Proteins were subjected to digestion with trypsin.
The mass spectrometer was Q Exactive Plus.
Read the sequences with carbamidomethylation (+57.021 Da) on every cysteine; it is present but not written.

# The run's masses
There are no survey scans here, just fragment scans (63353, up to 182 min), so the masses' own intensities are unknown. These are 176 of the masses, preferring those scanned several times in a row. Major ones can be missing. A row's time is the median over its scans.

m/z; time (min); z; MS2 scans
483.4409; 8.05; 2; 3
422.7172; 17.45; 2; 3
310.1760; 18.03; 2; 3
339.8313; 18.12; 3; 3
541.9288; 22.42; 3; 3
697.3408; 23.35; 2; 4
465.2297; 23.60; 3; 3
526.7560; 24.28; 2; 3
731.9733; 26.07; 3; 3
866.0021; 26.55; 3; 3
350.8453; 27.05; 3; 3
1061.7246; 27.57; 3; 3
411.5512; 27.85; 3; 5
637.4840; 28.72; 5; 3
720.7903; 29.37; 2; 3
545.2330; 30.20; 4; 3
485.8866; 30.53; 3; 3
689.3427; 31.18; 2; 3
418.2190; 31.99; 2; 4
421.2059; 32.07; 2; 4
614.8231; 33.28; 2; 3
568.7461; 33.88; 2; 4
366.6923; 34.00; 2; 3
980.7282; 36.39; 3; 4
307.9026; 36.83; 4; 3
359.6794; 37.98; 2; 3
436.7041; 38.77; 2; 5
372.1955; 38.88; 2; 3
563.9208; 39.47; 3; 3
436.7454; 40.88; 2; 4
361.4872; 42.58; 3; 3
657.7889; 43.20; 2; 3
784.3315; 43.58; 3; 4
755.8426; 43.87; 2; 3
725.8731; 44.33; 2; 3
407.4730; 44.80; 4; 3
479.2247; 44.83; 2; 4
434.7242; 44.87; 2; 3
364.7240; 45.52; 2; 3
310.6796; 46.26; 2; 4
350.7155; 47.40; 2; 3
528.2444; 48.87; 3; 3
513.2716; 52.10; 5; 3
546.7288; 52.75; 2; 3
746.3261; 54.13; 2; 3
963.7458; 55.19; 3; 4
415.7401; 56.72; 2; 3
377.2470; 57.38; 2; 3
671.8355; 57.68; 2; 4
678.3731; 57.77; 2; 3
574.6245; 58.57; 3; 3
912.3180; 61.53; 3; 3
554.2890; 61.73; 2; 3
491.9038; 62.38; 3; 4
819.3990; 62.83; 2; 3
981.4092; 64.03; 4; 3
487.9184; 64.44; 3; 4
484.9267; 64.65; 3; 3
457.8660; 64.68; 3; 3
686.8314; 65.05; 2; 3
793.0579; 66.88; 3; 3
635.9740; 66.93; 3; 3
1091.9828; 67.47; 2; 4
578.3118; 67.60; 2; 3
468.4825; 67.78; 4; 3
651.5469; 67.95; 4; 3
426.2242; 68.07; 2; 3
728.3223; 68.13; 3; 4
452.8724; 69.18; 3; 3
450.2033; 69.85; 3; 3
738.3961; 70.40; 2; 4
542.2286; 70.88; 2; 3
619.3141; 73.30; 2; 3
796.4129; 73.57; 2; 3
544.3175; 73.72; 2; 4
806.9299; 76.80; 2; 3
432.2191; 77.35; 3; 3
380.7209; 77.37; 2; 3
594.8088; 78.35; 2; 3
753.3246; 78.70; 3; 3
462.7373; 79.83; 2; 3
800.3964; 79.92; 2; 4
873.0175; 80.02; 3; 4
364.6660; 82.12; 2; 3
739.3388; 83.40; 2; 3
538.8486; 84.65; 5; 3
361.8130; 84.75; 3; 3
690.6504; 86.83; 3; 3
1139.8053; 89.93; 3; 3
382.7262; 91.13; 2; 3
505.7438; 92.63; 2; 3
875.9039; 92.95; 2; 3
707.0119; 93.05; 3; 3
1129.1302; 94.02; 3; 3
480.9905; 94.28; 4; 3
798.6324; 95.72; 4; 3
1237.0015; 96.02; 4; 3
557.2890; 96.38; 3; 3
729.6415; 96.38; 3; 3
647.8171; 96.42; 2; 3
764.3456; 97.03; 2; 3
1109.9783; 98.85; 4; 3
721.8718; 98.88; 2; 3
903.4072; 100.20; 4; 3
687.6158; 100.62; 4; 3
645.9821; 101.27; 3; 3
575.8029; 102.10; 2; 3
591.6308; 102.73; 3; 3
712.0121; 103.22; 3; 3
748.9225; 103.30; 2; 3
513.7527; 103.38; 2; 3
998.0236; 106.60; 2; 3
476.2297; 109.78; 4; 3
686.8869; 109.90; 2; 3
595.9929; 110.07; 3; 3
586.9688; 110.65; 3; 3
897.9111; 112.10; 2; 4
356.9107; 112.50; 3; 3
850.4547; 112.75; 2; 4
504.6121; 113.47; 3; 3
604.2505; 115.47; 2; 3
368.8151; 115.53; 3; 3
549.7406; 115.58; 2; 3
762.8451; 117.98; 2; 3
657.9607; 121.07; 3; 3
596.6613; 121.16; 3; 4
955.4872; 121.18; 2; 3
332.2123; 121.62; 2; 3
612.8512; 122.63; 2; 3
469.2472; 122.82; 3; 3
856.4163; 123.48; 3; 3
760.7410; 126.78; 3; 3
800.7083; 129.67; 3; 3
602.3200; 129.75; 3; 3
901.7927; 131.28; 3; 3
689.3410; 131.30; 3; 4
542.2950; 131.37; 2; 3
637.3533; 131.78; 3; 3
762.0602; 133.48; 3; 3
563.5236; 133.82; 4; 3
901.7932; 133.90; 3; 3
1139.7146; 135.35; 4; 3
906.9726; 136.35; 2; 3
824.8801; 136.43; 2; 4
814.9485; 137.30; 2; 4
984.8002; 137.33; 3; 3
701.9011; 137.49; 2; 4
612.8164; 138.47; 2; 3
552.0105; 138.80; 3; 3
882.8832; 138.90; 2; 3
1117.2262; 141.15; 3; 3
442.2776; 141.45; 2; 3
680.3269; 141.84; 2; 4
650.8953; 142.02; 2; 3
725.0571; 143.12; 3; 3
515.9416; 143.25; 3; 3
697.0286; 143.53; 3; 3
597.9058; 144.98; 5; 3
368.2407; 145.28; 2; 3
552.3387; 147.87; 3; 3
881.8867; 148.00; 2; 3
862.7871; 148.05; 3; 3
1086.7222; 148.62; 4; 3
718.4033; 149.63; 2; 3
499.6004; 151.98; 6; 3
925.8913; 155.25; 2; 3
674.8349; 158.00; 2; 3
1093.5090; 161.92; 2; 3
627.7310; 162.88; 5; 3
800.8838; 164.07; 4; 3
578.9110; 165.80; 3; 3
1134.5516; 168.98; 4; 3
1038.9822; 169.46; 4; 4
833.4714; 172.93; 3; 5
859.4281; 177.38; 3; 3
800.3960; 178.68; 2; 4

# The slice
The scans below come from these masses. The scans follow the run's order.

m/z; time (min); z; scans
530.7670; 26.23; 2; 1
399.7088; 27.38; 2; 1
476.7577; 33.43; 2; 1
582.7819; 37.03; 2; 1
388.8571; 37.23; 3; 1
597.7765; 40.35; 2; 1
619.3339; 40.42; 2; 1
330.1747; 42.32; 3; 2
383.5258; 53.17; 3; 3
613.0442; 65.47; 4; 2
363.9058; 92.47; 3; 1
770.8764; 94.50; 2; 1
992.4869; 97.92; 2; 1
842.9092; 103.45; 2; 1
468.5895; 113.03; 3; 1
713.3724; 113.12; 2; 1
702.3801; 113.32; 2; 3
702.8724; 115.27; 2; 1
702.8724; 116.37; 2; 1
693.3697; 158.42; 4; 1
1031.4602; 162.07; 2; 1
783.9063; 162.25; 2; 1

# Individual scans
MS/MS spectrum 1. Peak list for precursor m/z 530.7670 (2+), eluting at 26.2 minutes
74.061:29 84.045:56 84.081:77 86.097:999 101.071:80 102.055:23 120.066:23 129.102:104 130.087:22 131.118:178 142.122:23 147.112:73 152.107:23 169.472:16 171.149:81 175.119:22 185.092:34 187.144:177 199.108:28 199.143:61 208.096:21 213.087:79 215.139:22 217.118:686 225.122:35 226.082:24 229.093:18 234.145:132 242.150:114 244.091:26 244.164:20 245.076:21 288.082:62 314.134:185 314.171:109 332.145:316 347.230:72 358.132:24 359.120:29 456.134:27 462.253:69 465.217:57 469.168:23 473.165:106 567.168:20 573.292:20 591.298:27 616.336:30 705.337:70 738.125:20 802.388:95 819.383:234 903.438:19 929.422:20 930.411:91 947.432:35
Assigned peaks: y1 +K at 147.112; y2 +S at 234.145; y3 +I at 347.230; y4 +D at 462.253; y5 +E at 591.298; y6 +N at 705.337; y7 +N at 819.383; y8 +Q at 947.432; b2 +IQ at 242.150; y1-H2O at 129.102; y1-NH3 at 130.087; y2-NH3 at 217.118; y5-H2O at 573.292; y8-H2O at 929.422; y8-NH3 at 930.411; y8-H2O++ at 465.217; b2-NH3 at 225.122; int NE-H2O at 226.082; int NN at 229.093; int NE at 244.091; int ED at 245.076; int NNE at 358.132; int NED at 359.120; int NNED at 473.165; imm(E-H2O) at 84.045; imm(K-NH3) at 84.081; imm(L/I) at 86.097; imm(Q) at 101.071; imm(E) at 102.055
Best candidate: IQNNEDISK
Certainty: 99%
Other candidates: none in contention

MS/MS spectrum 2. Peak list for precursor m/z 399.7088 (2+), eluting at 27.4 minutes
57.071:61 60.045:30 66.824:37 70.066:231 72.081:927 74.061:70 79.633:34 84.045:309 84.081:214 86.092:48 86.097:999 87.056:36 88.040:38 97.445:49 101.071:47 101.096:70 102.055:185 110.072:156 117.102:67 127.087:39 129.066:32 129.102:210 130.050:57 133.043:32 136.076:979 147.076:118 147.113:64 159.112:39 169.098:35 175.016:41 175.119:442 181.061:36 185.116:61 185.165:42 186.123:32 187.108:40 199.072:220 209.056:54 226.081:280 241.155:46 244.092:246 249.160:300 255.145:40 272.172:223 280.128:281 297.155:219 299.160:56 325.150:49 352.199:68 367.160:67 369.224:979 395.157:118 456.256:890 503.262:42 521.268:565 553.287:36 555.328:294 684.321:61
Assigned peaks: y1 +R at 175.119; y2 +P at 272.172; y3 +P at 369.224; y4 +S at 456.256; y5 +V at 555.328; b2 +EN at 244.092; y2-NH3 at 255.145; y3-NH3 at 352.199; b2-H2O at 226.081; b3-H2O at 325.150; a1 at 102.055; int VS-CO at 159.112; int VS-H2O at 169.098; int VS at 187.108; imm(S) at 60.045; imm(P) at 70.066; imm(V) at 72.081; imm(E-H2O) at 84.045; imm(N) at 87.056
Best candidate: ENVSPPR
Certainty: 99%
Other candidates: none in contention

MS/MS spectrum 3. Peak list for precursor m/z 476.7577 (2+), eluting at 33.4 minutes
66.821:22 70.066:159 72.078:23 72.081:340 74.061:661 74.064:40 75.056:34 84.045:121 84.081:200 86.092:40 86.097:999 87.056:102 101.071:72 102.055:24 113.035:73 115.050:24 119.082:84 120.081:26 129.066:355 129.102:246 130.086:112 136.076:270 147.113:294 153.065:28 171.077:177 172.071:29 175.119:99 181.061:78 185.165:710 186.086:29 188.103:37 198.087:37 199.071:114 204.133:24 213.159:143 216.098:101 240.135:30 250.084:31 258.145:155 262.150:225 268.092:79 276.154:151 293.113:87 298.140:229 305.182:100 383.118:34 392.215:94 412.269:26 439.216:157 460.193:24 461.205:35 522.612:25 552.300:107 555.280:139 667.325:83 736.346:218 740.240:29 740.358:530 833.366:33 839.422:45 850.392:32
Assigned peaks: y1 +K at 147.113; y2 +G at 204.133; y3 +T at 305.182; y4 +S at 392.215; y5 +Y at 555.280; y7 +GQ at 740.358; y8 +V at 839.422; b2 +LV at 213.159; y1-H2O at 129.102; y1-NH3 at 130.086; a2 at 185.165; int GQ at 186.086; imm(V) at 72.081; imm(T) at 74.061; imm(Q-NH3) at 84.045; imm(K-NH3) at 84.081; imm(L/I) at 86.097; imm(Q) at 101.071; imm(Y) at 136.076
Best candidate: LVGQYSTGK
Certainty: 99%
Other candidates: none in contention

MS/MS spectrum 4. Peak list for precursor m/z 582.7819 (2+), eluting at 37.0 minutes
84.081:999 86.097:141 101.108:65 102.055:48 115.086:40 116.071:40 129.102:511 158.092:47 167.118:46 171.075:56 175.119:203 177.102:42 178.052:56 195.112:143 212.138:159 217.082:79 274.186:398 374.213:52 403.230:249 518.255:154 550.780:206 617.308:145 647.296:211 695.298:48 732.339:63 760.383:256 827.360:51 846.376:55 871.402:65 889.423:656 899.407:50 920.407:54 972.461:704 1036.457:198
Assigned peaks: y1 +R at 175.119; y2 +V at 274.186; y3 +E at 403.230; y6 +LED at 760.383; y7 +E at 889.423; y8 +M(+15.99) at 1036.457; b4 at 518.255; b5 +E at 647.296; y1-NH3 at 158.092; y7-H2O at 871.402; y8-CH4SO at 972.461; b2-CH4SO at 212.138; a1 at 101.108; precursor-CH4SO++ at 550.780; imm(K-NH3) at 84.081; imm(L/I) at 86.097; imm(E) at 102.055
Best candidate: KM(+15.99)ELEDEVR
Certainty: 99%
Other candidates: none in contention

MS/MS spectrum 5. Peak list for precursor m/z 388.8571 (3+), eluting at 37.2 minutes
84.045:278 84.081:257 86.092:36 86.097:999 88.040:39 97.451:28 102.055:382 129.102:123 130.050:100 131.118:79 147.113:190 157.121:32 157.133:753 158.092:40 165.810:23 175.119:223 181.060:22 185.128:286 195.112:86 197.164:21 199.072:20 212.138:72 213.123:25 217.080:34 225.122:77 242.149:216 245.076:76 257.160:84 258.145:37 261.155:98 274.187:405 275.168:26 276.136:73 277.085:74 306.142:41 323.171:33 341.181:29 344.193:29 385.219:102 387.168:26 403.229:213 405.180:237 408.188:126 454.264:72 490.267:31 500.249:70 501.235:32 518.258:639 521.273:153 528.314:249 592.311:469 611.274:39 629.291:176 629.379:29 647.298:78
The same neutral mass as scan 4, in a different charge state and at about the same time. Shared peaks include that scan's b4, b5, y1, y2 and y3.
Assigned peaks: y1 +R at 175.119; y2 +V at 274.187; y3 +E at 403.229; b2 +KM(+15.99) at 276.136; b3 +E at 405.180; b4 +L at 518.258; b5 +E at 647.298; y1-NH3 at 158.092; y2-NH3 at 257.160; y3-H2O at 385.219; b2-CH4SO at 212.138; b3-CH4SO at 341.181; b3-H2O at 387.168; b4-CH4SO at 454.264; b4-H2O at 500.249; b4-NH3 at 501.235; b5-H2O at 629.291; a4 at 490.267; int ED-CO at 217.080; int ED at 245.076; int M(+15.99)E at 277.085; imm(E-H2O) at 84.045; imm(K-NH3) at 84.081; imm(L/I) at 86.097; imm(D) at 88.040; imm(E) at 102.055
Best candidate: KM(+15.99)ELEDEVR
Certainty: 99%
Other candidates: none in contention

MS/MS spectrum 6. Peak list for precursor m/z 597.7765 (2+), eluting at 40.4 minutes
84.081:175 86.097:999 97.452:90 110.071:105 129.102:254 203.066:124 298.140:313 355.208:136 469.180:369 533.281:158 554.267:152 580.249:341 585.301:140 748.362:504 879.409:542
Assigned peaks: y3 +HAK at 355.208; y5 +TE at 585.301; y6 +Y at 748.362; y7 +M at 879.409; b2 +DS at 203.066; y1-H2O at 129.102; b3-H2O at 298.140; imm(K-NH3) at 84.081; imm(L/I) at 86.097; imm(H) at 110.071
Best candidate: DSIMYTEHAK
Certainty: 99%
Other candidates: none in contention

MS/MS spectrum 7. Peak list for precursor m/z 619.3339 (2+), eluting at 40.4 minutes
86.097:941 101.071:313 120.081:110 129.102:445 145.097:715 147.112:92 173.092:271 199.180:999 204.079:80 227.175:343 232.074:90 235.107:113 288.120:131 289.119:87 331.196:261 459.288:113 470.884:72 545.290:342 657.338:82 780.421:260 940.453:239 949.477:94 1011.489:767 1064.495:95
Assigned peaks: y1 +K at 147.112; y3 +PS at 331.196; y4 +K at 459.288; y7 +ASY at 780.421; y8 +C at 940.453; y9 +A at 1011.489; b2 +II at 227.175; y1-H2O at 129.102; a2 at 199.180; int AC-CO at 204.079; int AC at 232.074; imm(L/I) at 86.097
Best candidate: IIACASYKPSK
Certainty: 99%
Other candidates: none in contention

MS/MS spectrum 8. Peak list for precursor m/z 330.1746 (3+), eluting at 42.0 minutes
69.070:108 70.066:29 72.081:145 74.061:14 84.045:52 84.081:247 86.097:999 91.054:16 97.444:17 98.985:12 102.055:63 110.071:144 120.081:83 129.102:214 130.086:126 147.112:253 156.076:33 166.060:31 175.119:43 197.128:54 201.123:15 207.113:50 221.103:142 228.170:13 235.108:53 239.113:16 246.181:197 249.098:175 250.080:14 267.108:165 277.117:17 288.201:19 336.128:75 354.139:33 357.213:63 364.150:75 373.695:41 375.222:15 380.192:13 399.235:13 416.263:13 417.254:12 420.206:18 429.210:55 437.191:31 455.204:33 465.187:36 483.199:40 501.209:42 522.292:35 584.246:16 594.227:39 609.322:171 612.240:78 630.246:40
Assigned peaks: y1 +K at 147.112; y1++ at 74.061; y2 +V at 246.181; y3 +E at 375.222; y4 +F at 522.292; y5 +S at 609.322; y6++ +H at 373.695; b3 +IEH at 380.192; y1-H2O at 129.102; y1-NH3 at 130.086; y2-H2O at 228.170; y3-H2O at 357.213; y7-H2O++ at 429.210; int SF-CO at 207.113; int SF at 235.108; int EH-CO at 239.113; int EH-H2O at 249.098; int EH at 267.108; int FE at 277.117; int EHS-H2O at 336.128; int EHS at 354.139; int SFE at 364.150; int EHSF at 501.209; imm(V) at 72.081; imm(E-H2O) at 84.045; imm(K-NH3) at 84.081; imm(L/I) at 86.097; imm(E) at 102.055; imm(H) at 110.071; imm(F) at 120.081
Best candidate: IEHSFEVK
Certainty: 99%
Other candidates: none in contention

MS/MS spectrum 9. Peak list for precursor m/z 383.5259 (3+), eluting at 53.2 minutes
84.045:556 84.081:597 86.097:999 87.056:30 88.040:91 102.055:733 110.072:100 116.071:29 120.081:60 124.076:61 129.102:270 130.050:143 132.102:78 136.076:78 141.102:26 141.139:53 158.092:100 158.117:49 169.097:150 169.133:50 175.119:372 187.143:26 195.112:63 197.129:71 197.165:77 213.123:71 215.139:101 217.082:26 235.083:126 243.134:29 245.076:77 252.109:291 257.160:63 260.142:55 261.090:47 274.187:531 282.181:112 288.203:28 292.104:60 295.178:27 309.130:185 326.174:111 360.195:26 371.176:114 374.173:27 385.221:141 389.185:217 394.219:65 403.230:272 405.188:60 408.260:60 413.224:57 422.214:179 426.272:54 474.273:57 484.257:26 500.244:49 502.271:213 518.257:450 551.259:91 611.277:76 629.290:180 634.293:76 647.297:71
Compared with scan 4, the neutral mass is about 15.99 Da lighter. The peaks in common include scan 4's y1, y2 and y3. Moved by the same mass: scan 4's b4 to 502.271.
Assigned peaks: y1 +R at 175.119; y2 +V at 274.187; y3 +E at 403.230; y4 +D at 518.257; y5 +E at 647.297; b2 +KM at 260.142; b3 +E at 389.185; b4 +L at 502.271; y1-NH3 at 158.092; y2-NH3 at 257.160; y3-H2O at 385.221; y4-H2O at 500.244; y5-H2O at 629.290; b3-H2O at 371.176; b4-H2O at 484.257; a4 at 474.273; int EL-CO at 215.139; int ED-CO at 217.082; int EL at 243.134; int ED at 245.076; int ME at 261.090; int MEL at 374.173; imm(E-H2O) at 84.045; imm(K-NH3) at 84.081; imm(L/I) at 86.097; imm(D) at 88.040; imm(E) at 102.055
Best candidate: KMELEDEVR
Certainty: 99%
Other candidates: none in contention

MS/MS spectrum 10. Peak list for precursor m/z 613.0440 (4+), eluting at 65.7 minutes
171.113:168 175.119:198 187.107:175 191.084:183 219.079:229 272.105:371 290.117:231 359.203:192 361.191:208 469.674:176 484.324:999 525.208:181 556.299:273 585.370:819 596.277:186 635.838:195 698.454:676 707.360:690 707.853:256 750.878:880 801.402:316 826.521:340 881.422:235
Assigned peaks: y1 +R at 175.119; y3 +PS at 359.203; y10++ at 556.299; y14++ at 707.360; y15++ +S at 750.878; y16++ +T at 801.402; y17++ +C at 881.422; b2 +MS at 219.079; b3 +A at 290.117; b3-H2O at 272.105; a2 at 191.084; int AV at 171.113
Best candidate: MSAVEGICTSGSSAASLHTSRPSR
Certainty: 90%
Other candidates: none in contention

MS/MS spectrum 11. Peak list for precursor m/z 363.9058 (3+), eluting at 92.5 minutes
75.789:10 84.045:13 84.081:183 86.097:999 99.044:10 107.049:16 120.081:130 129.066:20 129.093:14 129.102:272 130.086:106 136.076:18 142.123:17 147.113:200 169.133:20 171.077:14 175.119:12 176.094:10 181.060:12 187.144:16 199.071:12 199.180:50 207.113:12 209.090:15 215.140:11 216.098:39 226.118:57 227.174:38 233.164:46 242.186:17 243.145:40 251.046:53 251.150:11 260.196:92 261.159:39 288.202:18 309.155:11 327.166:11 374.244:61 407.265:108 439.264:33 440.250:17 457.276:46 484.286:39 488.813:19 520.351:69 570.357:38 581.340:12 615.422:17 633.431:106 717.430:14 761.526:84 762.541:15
Assigned peaks: y1 +K at 147.113; y2 +L at 260.196; y3 +F at 407.265; y4 +I at 520.351; y5 +L at 633.431; y6 +K at 761.526; y8++ +TN at 488.813; b2 +IT at 215.140; b4 +NK at 457.276; b5 +L at 570.357; y1-H2O at 129.102; y1-NH3 at 130.086; y2-H2O at 242.186; b4-H2O at 439.264; b4-NH3 at 440.250; a2 at 187.144; int LI-CO at 199.180; int TN at 216.098; int LI at 227.174; int IF-CO at 233.164; int NK at 243.145; int IF at 261.159; int LIF at 374.244; imm(K-NH3) at 84.081; imm(L/I) at 86.097; imm(F) at 120.081
Best candidate: ITNKLIFLK
Certainty: 99%
Other candidates: none in contention

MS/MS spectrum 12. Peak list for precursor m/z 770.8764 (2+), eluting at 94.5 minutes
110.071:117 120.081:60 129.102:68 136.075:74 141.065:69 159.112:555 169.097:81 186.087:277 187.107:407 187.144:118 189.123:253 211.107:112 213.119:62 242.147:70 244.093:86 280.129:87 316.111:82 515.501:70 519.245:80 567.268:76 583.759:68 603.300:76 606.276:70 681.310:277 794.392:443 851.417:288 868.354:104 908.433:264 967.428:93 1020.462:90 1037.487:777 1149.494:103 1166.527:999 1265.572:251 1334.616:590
Assigned peaks: y2 +VA at 189.123; b2 +AN at 186.087; b5 +LMH at 567.268; b6 +N at 681.310; b7 +L at 794.392; b8 +G at 851.417; b9 +G at 908.433; b10 +E at 1037.487; b10++ at 519.245; b11 +E at 1166.527; b11++ at 583.759; b12 +V at 1265.572; b10-NH3 at 1020.462; b11-NH3 at 1149.494; b13-H2O at 1334.616; int VS-CO at 159.112; int VS-H2O at 169.097; int VS at 187.107; int GGE at 244.093; int GEE at 316.111; imm(H) at 110.071
Best candidate: ANLMHNLGGEEVSVA
Certainty: 99%
Other candidates: none in contention

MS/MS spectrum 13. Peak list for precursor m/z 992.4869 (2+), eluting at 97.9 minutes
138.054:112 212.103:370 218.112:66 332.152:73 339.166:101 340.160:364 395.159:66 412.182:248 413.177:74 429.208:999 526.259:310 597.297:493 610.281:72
Assigned peaks: y2 +QA at 218.112; y3 +N at 332.152; y4 +P at 429.208; y6 +PA at 597.297; y4-NH3 at 412.182; int PN at 212.103; int PNQ at 340.160; int PSNN at 413.177; int PSNNI at 526.259
Best candidate: TSTPSNNIILEDTPAPNQA selected as M+1
Certainty: 60%
Other candidates: none in contention

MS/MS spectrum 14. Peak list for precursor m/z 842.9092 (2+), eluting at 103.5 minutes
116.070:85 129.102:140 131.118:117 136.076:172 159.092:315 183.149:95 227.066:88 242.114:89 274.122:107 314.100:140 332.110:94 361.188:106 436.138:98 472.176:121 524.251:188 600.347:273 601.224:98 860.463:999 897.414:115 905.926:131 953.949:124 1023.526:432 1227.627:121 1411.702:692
Assigned peaks: y5 at 600.347; y7 +PY at 860.463; y8 +Y at 1023.526; y10 +GF at 1227.627; y12 +PS at 1411.702; b2 +LC at 274.122; int PSG at 242.114; imm(Y) at 136.076
Best candidate: LCPSGFYPYPVQTR
Certainty: 90%
Other candidates: none in contention

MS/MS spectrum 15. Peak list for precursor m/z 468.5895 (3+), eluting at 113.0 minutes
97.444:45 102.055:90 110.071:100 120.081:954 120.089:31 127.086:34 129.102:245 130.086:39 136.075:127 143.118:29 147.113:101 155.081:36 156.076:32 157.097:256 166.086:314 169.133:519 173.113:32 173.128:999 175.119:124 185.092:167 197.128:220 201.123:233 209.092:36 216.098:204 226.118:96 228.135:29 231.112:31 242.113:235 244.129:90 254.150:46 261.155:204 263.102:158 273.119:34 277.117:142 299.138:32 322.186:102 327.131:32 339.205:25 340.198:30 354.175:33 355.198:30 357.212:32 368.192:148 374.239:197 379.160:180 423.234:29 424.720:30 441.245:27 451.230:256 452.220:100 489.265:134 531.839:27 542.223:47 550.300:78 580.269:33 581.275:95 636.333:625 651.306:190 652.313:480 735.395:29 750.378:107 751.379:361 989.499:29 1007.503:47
Assigned peaks: y1 +K at 147.113; y2 +N at 261.155; y3 +L at 374.239; y4 +D at 489.265; y5 +F at 636.333; y6 +V at 735.395; b2 +SL at 201.123; y1-H2O at 129.102; y1-NH3 at 130.086; y2-NH3 at 244.129; y3-NH3 at 357.212; y9-H2O at 989.499; b6-H2O at 550.300; a2 at 173.128; int PVG at 254.150; int GNT at 273.119; int PVGN at 368.192; imm(F) at 120.081
Best candidate: SLPVGNTVFDLNK
Certainty: 99%
Other candidates: none in contention

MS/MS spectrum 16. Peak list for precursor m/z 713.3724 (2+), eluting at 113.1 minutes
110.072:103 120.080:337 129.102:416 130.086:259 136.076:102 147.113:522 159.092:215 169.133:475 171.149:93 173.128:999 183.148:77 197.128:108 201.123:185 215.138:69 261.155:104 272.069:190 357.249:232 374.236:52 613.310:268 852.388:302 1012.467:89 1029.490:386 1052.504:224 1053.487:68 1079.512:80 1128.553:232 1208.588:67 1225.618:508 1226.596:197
Compared with scan 15, this peptide measures about 21.98 Da heavier. Recurring here: that scan's b2, y1, y2 and y3.
Assigned peaks: y1 +K at 147.113; y2 +N at 261.155; y3 +L at 374.236; y9 at 1029.490; y10 +V at 1128.553; y11 +P at 1225.618; y11++ at 613.310; b2 +SL at 201.123; b10 at 1052.504; y1-H2O at 129.102; y1-NH3 at 130.086; y9-NH3 at 1012.467; y11-NH3 at 1208.588; a2 at 173.128; int PV-CO at 169.133; int PV at 197.128; imm(F) at 120.080
Best candidate: SLPVGNTVFDLNK and a sodium ion in place of a proton (+21.982 Da), position not fixed by the fragments
Certainty: 90%
Other candidates: none in contention

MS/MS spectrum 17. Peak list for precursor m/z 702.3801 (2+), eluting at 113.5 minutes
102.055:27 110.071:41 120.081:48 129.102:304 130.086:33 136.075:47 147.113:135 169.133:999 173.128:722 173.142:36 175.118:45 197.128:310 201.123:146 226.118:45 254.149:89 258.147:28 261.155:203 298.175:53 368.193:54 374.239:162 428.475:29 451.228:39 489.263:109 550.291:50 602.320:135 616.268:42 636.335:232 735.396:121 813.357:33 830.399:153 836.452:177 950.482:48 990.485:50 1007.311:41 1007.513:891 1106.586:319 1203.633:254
Same neutral mass as scan 15, in a different charge state and at about the same time. Shared peaks include that scan's b2, y1, y2, y3, y4, y5 and y6.
Assigned peaks: y1 +K at 147.113; y2 +N at 261.155; y3 +L at 374.239; y4 +D at 489.263; y5 +F at 636.335; y6 +V at 735.396; y7 +T at 836.452; y9 +GN at 1007.513; y10 +V at 1106.586; y11 +P at 1203.633; y11++ at 602.320; b2 +SL at 201.123; b3 +P at 298.175; y1-H2O at 129.102; y1-NH3 at 130.086; y9-NH3 at 990.485; b6-H2O at 550.291; a2 at 173.128; int PV-CO at 169.133; int PV at 197.128; int PVG at 254.149; int PVGN at 368.193; imm(F) at 120.081
Best candidate: SLPVGNTVFDLNK
Certainty: 99%
Other candidates: none in contention

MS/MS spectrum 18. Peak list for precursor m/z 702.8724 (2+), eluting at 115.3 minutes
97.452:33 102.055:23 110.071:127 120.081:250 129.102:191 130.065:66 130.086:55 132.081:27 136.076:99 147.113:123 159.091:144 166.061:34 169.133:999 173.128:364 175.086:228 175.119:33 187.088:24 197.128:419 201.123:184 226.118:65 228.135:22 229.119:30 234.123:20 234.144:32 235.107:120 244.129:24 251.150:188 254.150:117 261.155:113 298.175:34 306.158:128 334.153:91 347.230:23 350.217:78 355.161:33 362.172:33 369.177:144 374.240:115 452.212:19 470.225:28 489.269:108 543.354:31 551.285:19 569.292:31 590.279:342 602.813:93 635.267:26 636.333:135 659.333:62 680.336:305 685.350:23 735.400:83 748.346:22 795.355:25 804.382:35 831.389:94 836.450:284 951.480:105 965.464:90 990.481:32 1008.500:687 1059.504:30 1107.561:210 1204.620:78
Against scan 15, the neutral mass is about 0.98 Da heavier. Shared peaks include scan 15's b2, y1, y2, y3, y4, y5 and y6.
Assigned peaks: y1 +K at 147.113; y2 +N at 261.155; y3 +L at 374.240; y4 +D at 489.269; y5 +F at 636.333; y6 +V at 735.400; y7 +T at 836.450; y8 +N(+0.98) at 951.480; y9 +G at 1008.500; y10 +V at 1107.561; y11 +P at 1204.620; y11++ at 602.813; b2 +SL at 201.123; b3 +P at 298.175; b6 +VGN(+0.98) at 569.292; y1-H2O at 129.102; y1-NH3 at 130.086; y2-NH3 at 244.129; y9-H2O at 990.481; b6-H2O at 551.285; a2 at 173.128; int PVG at 254.150; int VFD at 362.172; int PVGN(+0.98) at 369.177; int PVGN(+0.98)T at 470.225; imm(F) at 120.081
Best candidate: SLPVGN(+0.98)TVFDLNK
Certainty: 99%
Other candidates: none in contention

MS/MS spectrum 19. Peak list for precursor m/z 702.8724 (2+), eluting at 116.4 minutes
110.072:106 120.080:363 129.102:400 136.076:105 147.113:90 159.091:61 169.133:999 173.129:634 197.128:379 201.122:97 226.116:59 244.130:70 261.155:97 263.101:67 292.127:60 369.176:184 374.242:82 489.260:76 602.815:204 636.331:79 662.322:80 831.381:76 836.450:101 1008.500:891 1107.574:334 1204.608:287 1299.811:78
Same precursor as scan 18. Shared peaks include scan 18's y3, y4, y5, y7, y9, y10, y11 and y11++.
Assigned peaks: y1 +K at 147.113; y2 +N at 261.155; y3 +L at 374.242; y4 +D at 489.260; y5 +F at 636.331; y7 +TV at 836.450; y9 +GN(+0.98) at 1008.500; y10 +V at 1107.574; y11 +P at 1204.608; y11++ at 602.815; b2 +SL at 201.122; y1-H2O at 129.102; y2-NH3 at 244.130; a2 at 173.129; int PV-CO at 169.133; int PV at 197.128; int FD at 263.101; int PVGN(+0.98) at 369.176; imm(F) at 120.080
Best candidate: SLPVGN(+0.98)TVFDLNK
Certainty: 98%
Other candidates: none in contention

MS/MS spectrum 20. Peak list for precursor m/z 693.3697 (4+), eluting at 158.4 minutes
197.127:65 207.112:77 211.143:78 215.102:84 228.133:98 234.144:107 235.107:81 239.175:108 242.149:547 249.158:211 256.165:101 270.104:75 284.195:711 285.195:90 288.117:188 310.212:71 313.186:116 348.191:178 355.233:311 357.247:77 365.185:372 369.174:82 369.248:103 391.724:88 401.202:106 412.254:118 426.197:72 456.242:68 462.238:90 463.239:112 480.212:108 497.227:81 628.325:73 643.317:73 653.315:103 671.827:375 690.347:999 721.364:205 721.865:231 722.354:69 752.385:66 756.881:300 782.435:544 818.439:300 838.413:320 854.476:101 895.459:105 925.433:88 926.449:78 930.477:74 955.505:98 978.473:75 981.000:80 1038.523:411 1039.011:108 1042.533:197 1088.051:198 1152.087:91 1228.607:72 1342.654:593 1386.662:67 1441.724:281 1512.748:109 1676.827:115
Assigned peaks: y2 +SK at 234.144; y3 +M at 365.185; y4 +D at 480.212; y6 +PL at 690.347; y7 +K at 818.439; y8 +H at 955.505; y9 +S at 1042.533; y10 +W at 1228.607; y11++ +G at 643.317; y12 +G at 1342.654; y12++ at 671.827; y13 +V at 1441.724; y13++ at 721.364; y14 +A at 1512.748; y14++ at 756.881; y15++ +Y at 838.413; y17++ +AL at 930.477; y18++ +T at 981.000; y19++ +D at 1038.523; y20++ +V at 1088.051; y22++ +GA at 1152.087; b3 +ALV at 284.195; b4 +A at 355.233; int YA-CO at 207.112; int PL at 211.143; int VD at 215.102; int GAV at 228.133; int YA at 235.107; int ALG at 242.149; int DTA at 288.117; int ALGA at 313.186; int ALY at 348.191; int DTAL at 401.202; y13++ isotope at 721.865
Best candidate: ALVALGAVDTALYAVGGWSHKPLDMSK
Certainty: 99%
Other candidates: none in contention

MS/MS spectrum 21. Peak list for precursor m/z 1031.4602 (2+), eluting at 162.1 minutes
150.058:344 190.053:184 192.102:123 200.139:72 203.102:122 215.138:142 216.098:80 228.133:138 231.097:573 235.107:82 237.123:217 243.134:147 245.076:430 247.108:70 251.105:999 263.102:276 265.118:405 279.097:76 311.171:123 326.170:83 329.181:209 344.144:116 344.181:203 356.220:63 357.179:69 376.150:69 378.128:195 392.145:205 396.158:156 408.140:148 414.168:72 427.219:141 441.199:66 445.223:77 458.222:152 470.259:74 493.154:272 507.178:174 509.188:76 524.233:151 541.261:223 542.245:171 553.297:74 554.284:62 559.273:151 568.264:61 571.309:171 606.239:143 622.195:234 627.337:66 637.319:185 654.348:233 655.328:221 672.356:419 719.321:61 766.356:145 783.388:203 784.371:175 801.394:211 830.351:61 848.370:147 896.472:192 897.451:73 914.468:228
Assigned peaks: y1 +M at 150.058; y2 +T at 251.105; y3 +Y at 414.168; b2 +TE at 231.097; b3 +L at 344.181; b4 +T at 445.223; b5 +N at 559.273; b6 +I at 672.356; b7 +E at 801.394; b8 +L at 914.468; y3-H2O at 396.158; b3-H2O at 326.170; b4-H2O at 427.219; b5-H2O at 541.261; b5-NH3 at 542.245; b6-H2O at 654.348; b6-NH3 at 655.328; b7-H2O at 783.388; b7-NH3 at 784.371; b8-H2O at 896.472; b8-NH3 at 897.451; a2 at 203.102; int NI-CO at 200.139; int LT at 215.138; int TN at 216.098; int NI at 228.133; int DF-CO at 235.107; int YT-CO at 237.123; int EL at 243.134; int DE at 245.076; int YT-H2O at 247.108; int DF at 263.102; int YT at 265.118; int LTN-H2O at 311.171; int LTN at 329.181; int LDD at 344.144; int DDF at 378.128; int FDE at 392.145; int DEY at 408.140; int ELTN at 458.222; int NIEL at 470.259; int DDFD at 493.154; int DEYT at 509.188
Best candidate: TELTNIELLDDFDEYTM
Certainty: 99%
Other candidates: none in contention

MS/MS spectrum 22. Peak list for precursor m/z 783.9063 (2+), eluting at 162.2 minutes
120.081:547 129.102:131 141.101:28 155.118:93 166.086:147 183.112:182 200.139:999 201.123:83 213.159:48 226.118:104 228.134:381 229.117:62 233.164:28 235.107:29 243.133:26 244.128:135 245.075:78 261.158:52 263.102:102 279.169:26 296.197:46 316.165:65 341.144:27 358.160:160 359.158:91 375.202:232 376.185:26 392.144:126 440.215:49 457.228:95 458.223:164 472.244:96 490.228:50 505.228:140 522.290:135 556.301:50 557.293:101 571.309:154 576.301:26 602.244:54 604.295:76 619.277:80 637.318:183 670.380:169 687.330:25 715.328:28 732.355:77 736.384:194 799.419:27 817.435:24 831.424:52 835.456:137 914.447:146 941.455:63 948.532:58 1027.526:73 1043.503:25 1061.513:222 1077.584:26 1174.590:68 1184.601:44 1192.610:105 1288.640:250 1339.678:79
Assigned peaks: y1 +F at 166.086; y2 +L at 279.169; y4 +KD at 522.290; y5 +D at 637.318; y6 +V at 736.384; y7 +V at 835.456; y8 +L at 948.532; y9 +E at 1077.584; y10 +D at 1192.610; y11 +F at 1339.678; b2 +NL at 228.134; b3 +F at 375.202; b4 +D at 490.228; b5 +E at 619.277; b6 +L at 732.355; b7 +V at 831.424; b11 at 1288.640; y2-H2O at 261.158; y3-H2O at 376.185; y7-H2O at 817.435; y10-H2O at 1174.590; b5-NH3 at 602.244; b6-NH3 at 715.328; a2 at 200.139; int DL-CO at 201.123; int LV at 213.159; int DL at 229.117; int FD-CO at 235.107; int EL at 243.133; int DK at 244.128; int DE at 245.075; int FD at 263.102; int DEL at 358.160; int DKD at 359.158; int FDE at 392.144; int DELV at 457.228; int VDKD at 458.223; int LFDE at 505.228; imm(F) at 120.081
Best candidate: NLFDELVVDKDLF
Certainty: 99%
Other candidates: none in contention

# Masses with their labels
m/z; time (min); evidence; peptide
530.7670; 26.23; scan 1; IQNNEDISK
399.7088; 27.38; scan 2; ENVSPPR
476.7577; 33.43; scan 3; LVGQYSTGK
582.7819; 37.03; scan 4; KM(+15.99)ELEDEVR
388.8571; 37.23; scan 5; KM(+15.99)ELEDEVR
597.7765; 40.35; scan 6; DSIMYTEHAK
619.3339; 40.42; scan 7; IIACASYKPSK
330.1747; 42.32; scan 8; IEHSFEVK
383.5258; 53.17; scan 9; KMELEDEVR
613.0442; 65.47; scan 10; MSAVEGICTSGSSAASLHTSRPSR
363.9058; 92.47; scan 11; ITNKLIFLK
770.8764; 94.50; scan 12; ANLMHNLGGEEVSVA
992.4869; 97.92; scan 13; TSTPSNNIILEDTPAPNQA selected as M+1 (uncertain)
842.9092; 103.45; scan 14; LCPSGFYPYPVQTR
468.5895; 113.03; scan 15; SLPVGNTVFDLNK
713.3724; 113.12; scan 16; SLPVGNTVFDLNK, carrying a sodium ion in place of a proton (+21.982 Da) at an undetermined site
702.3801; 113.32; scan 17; SLPVGNTVFDLNK
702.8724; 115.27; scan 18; SLPVGN(+0.98)TVFDLNK
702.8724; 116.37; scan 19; SLPVGN(+0.98)TVFDLNK
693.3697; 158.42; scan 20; ALVALGAVDTALYAVGGWSHKPLDMSK
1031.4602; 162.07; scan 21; TELTNIELLDDFDEYTM
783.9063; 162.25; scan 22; NLFDELVVDKDLF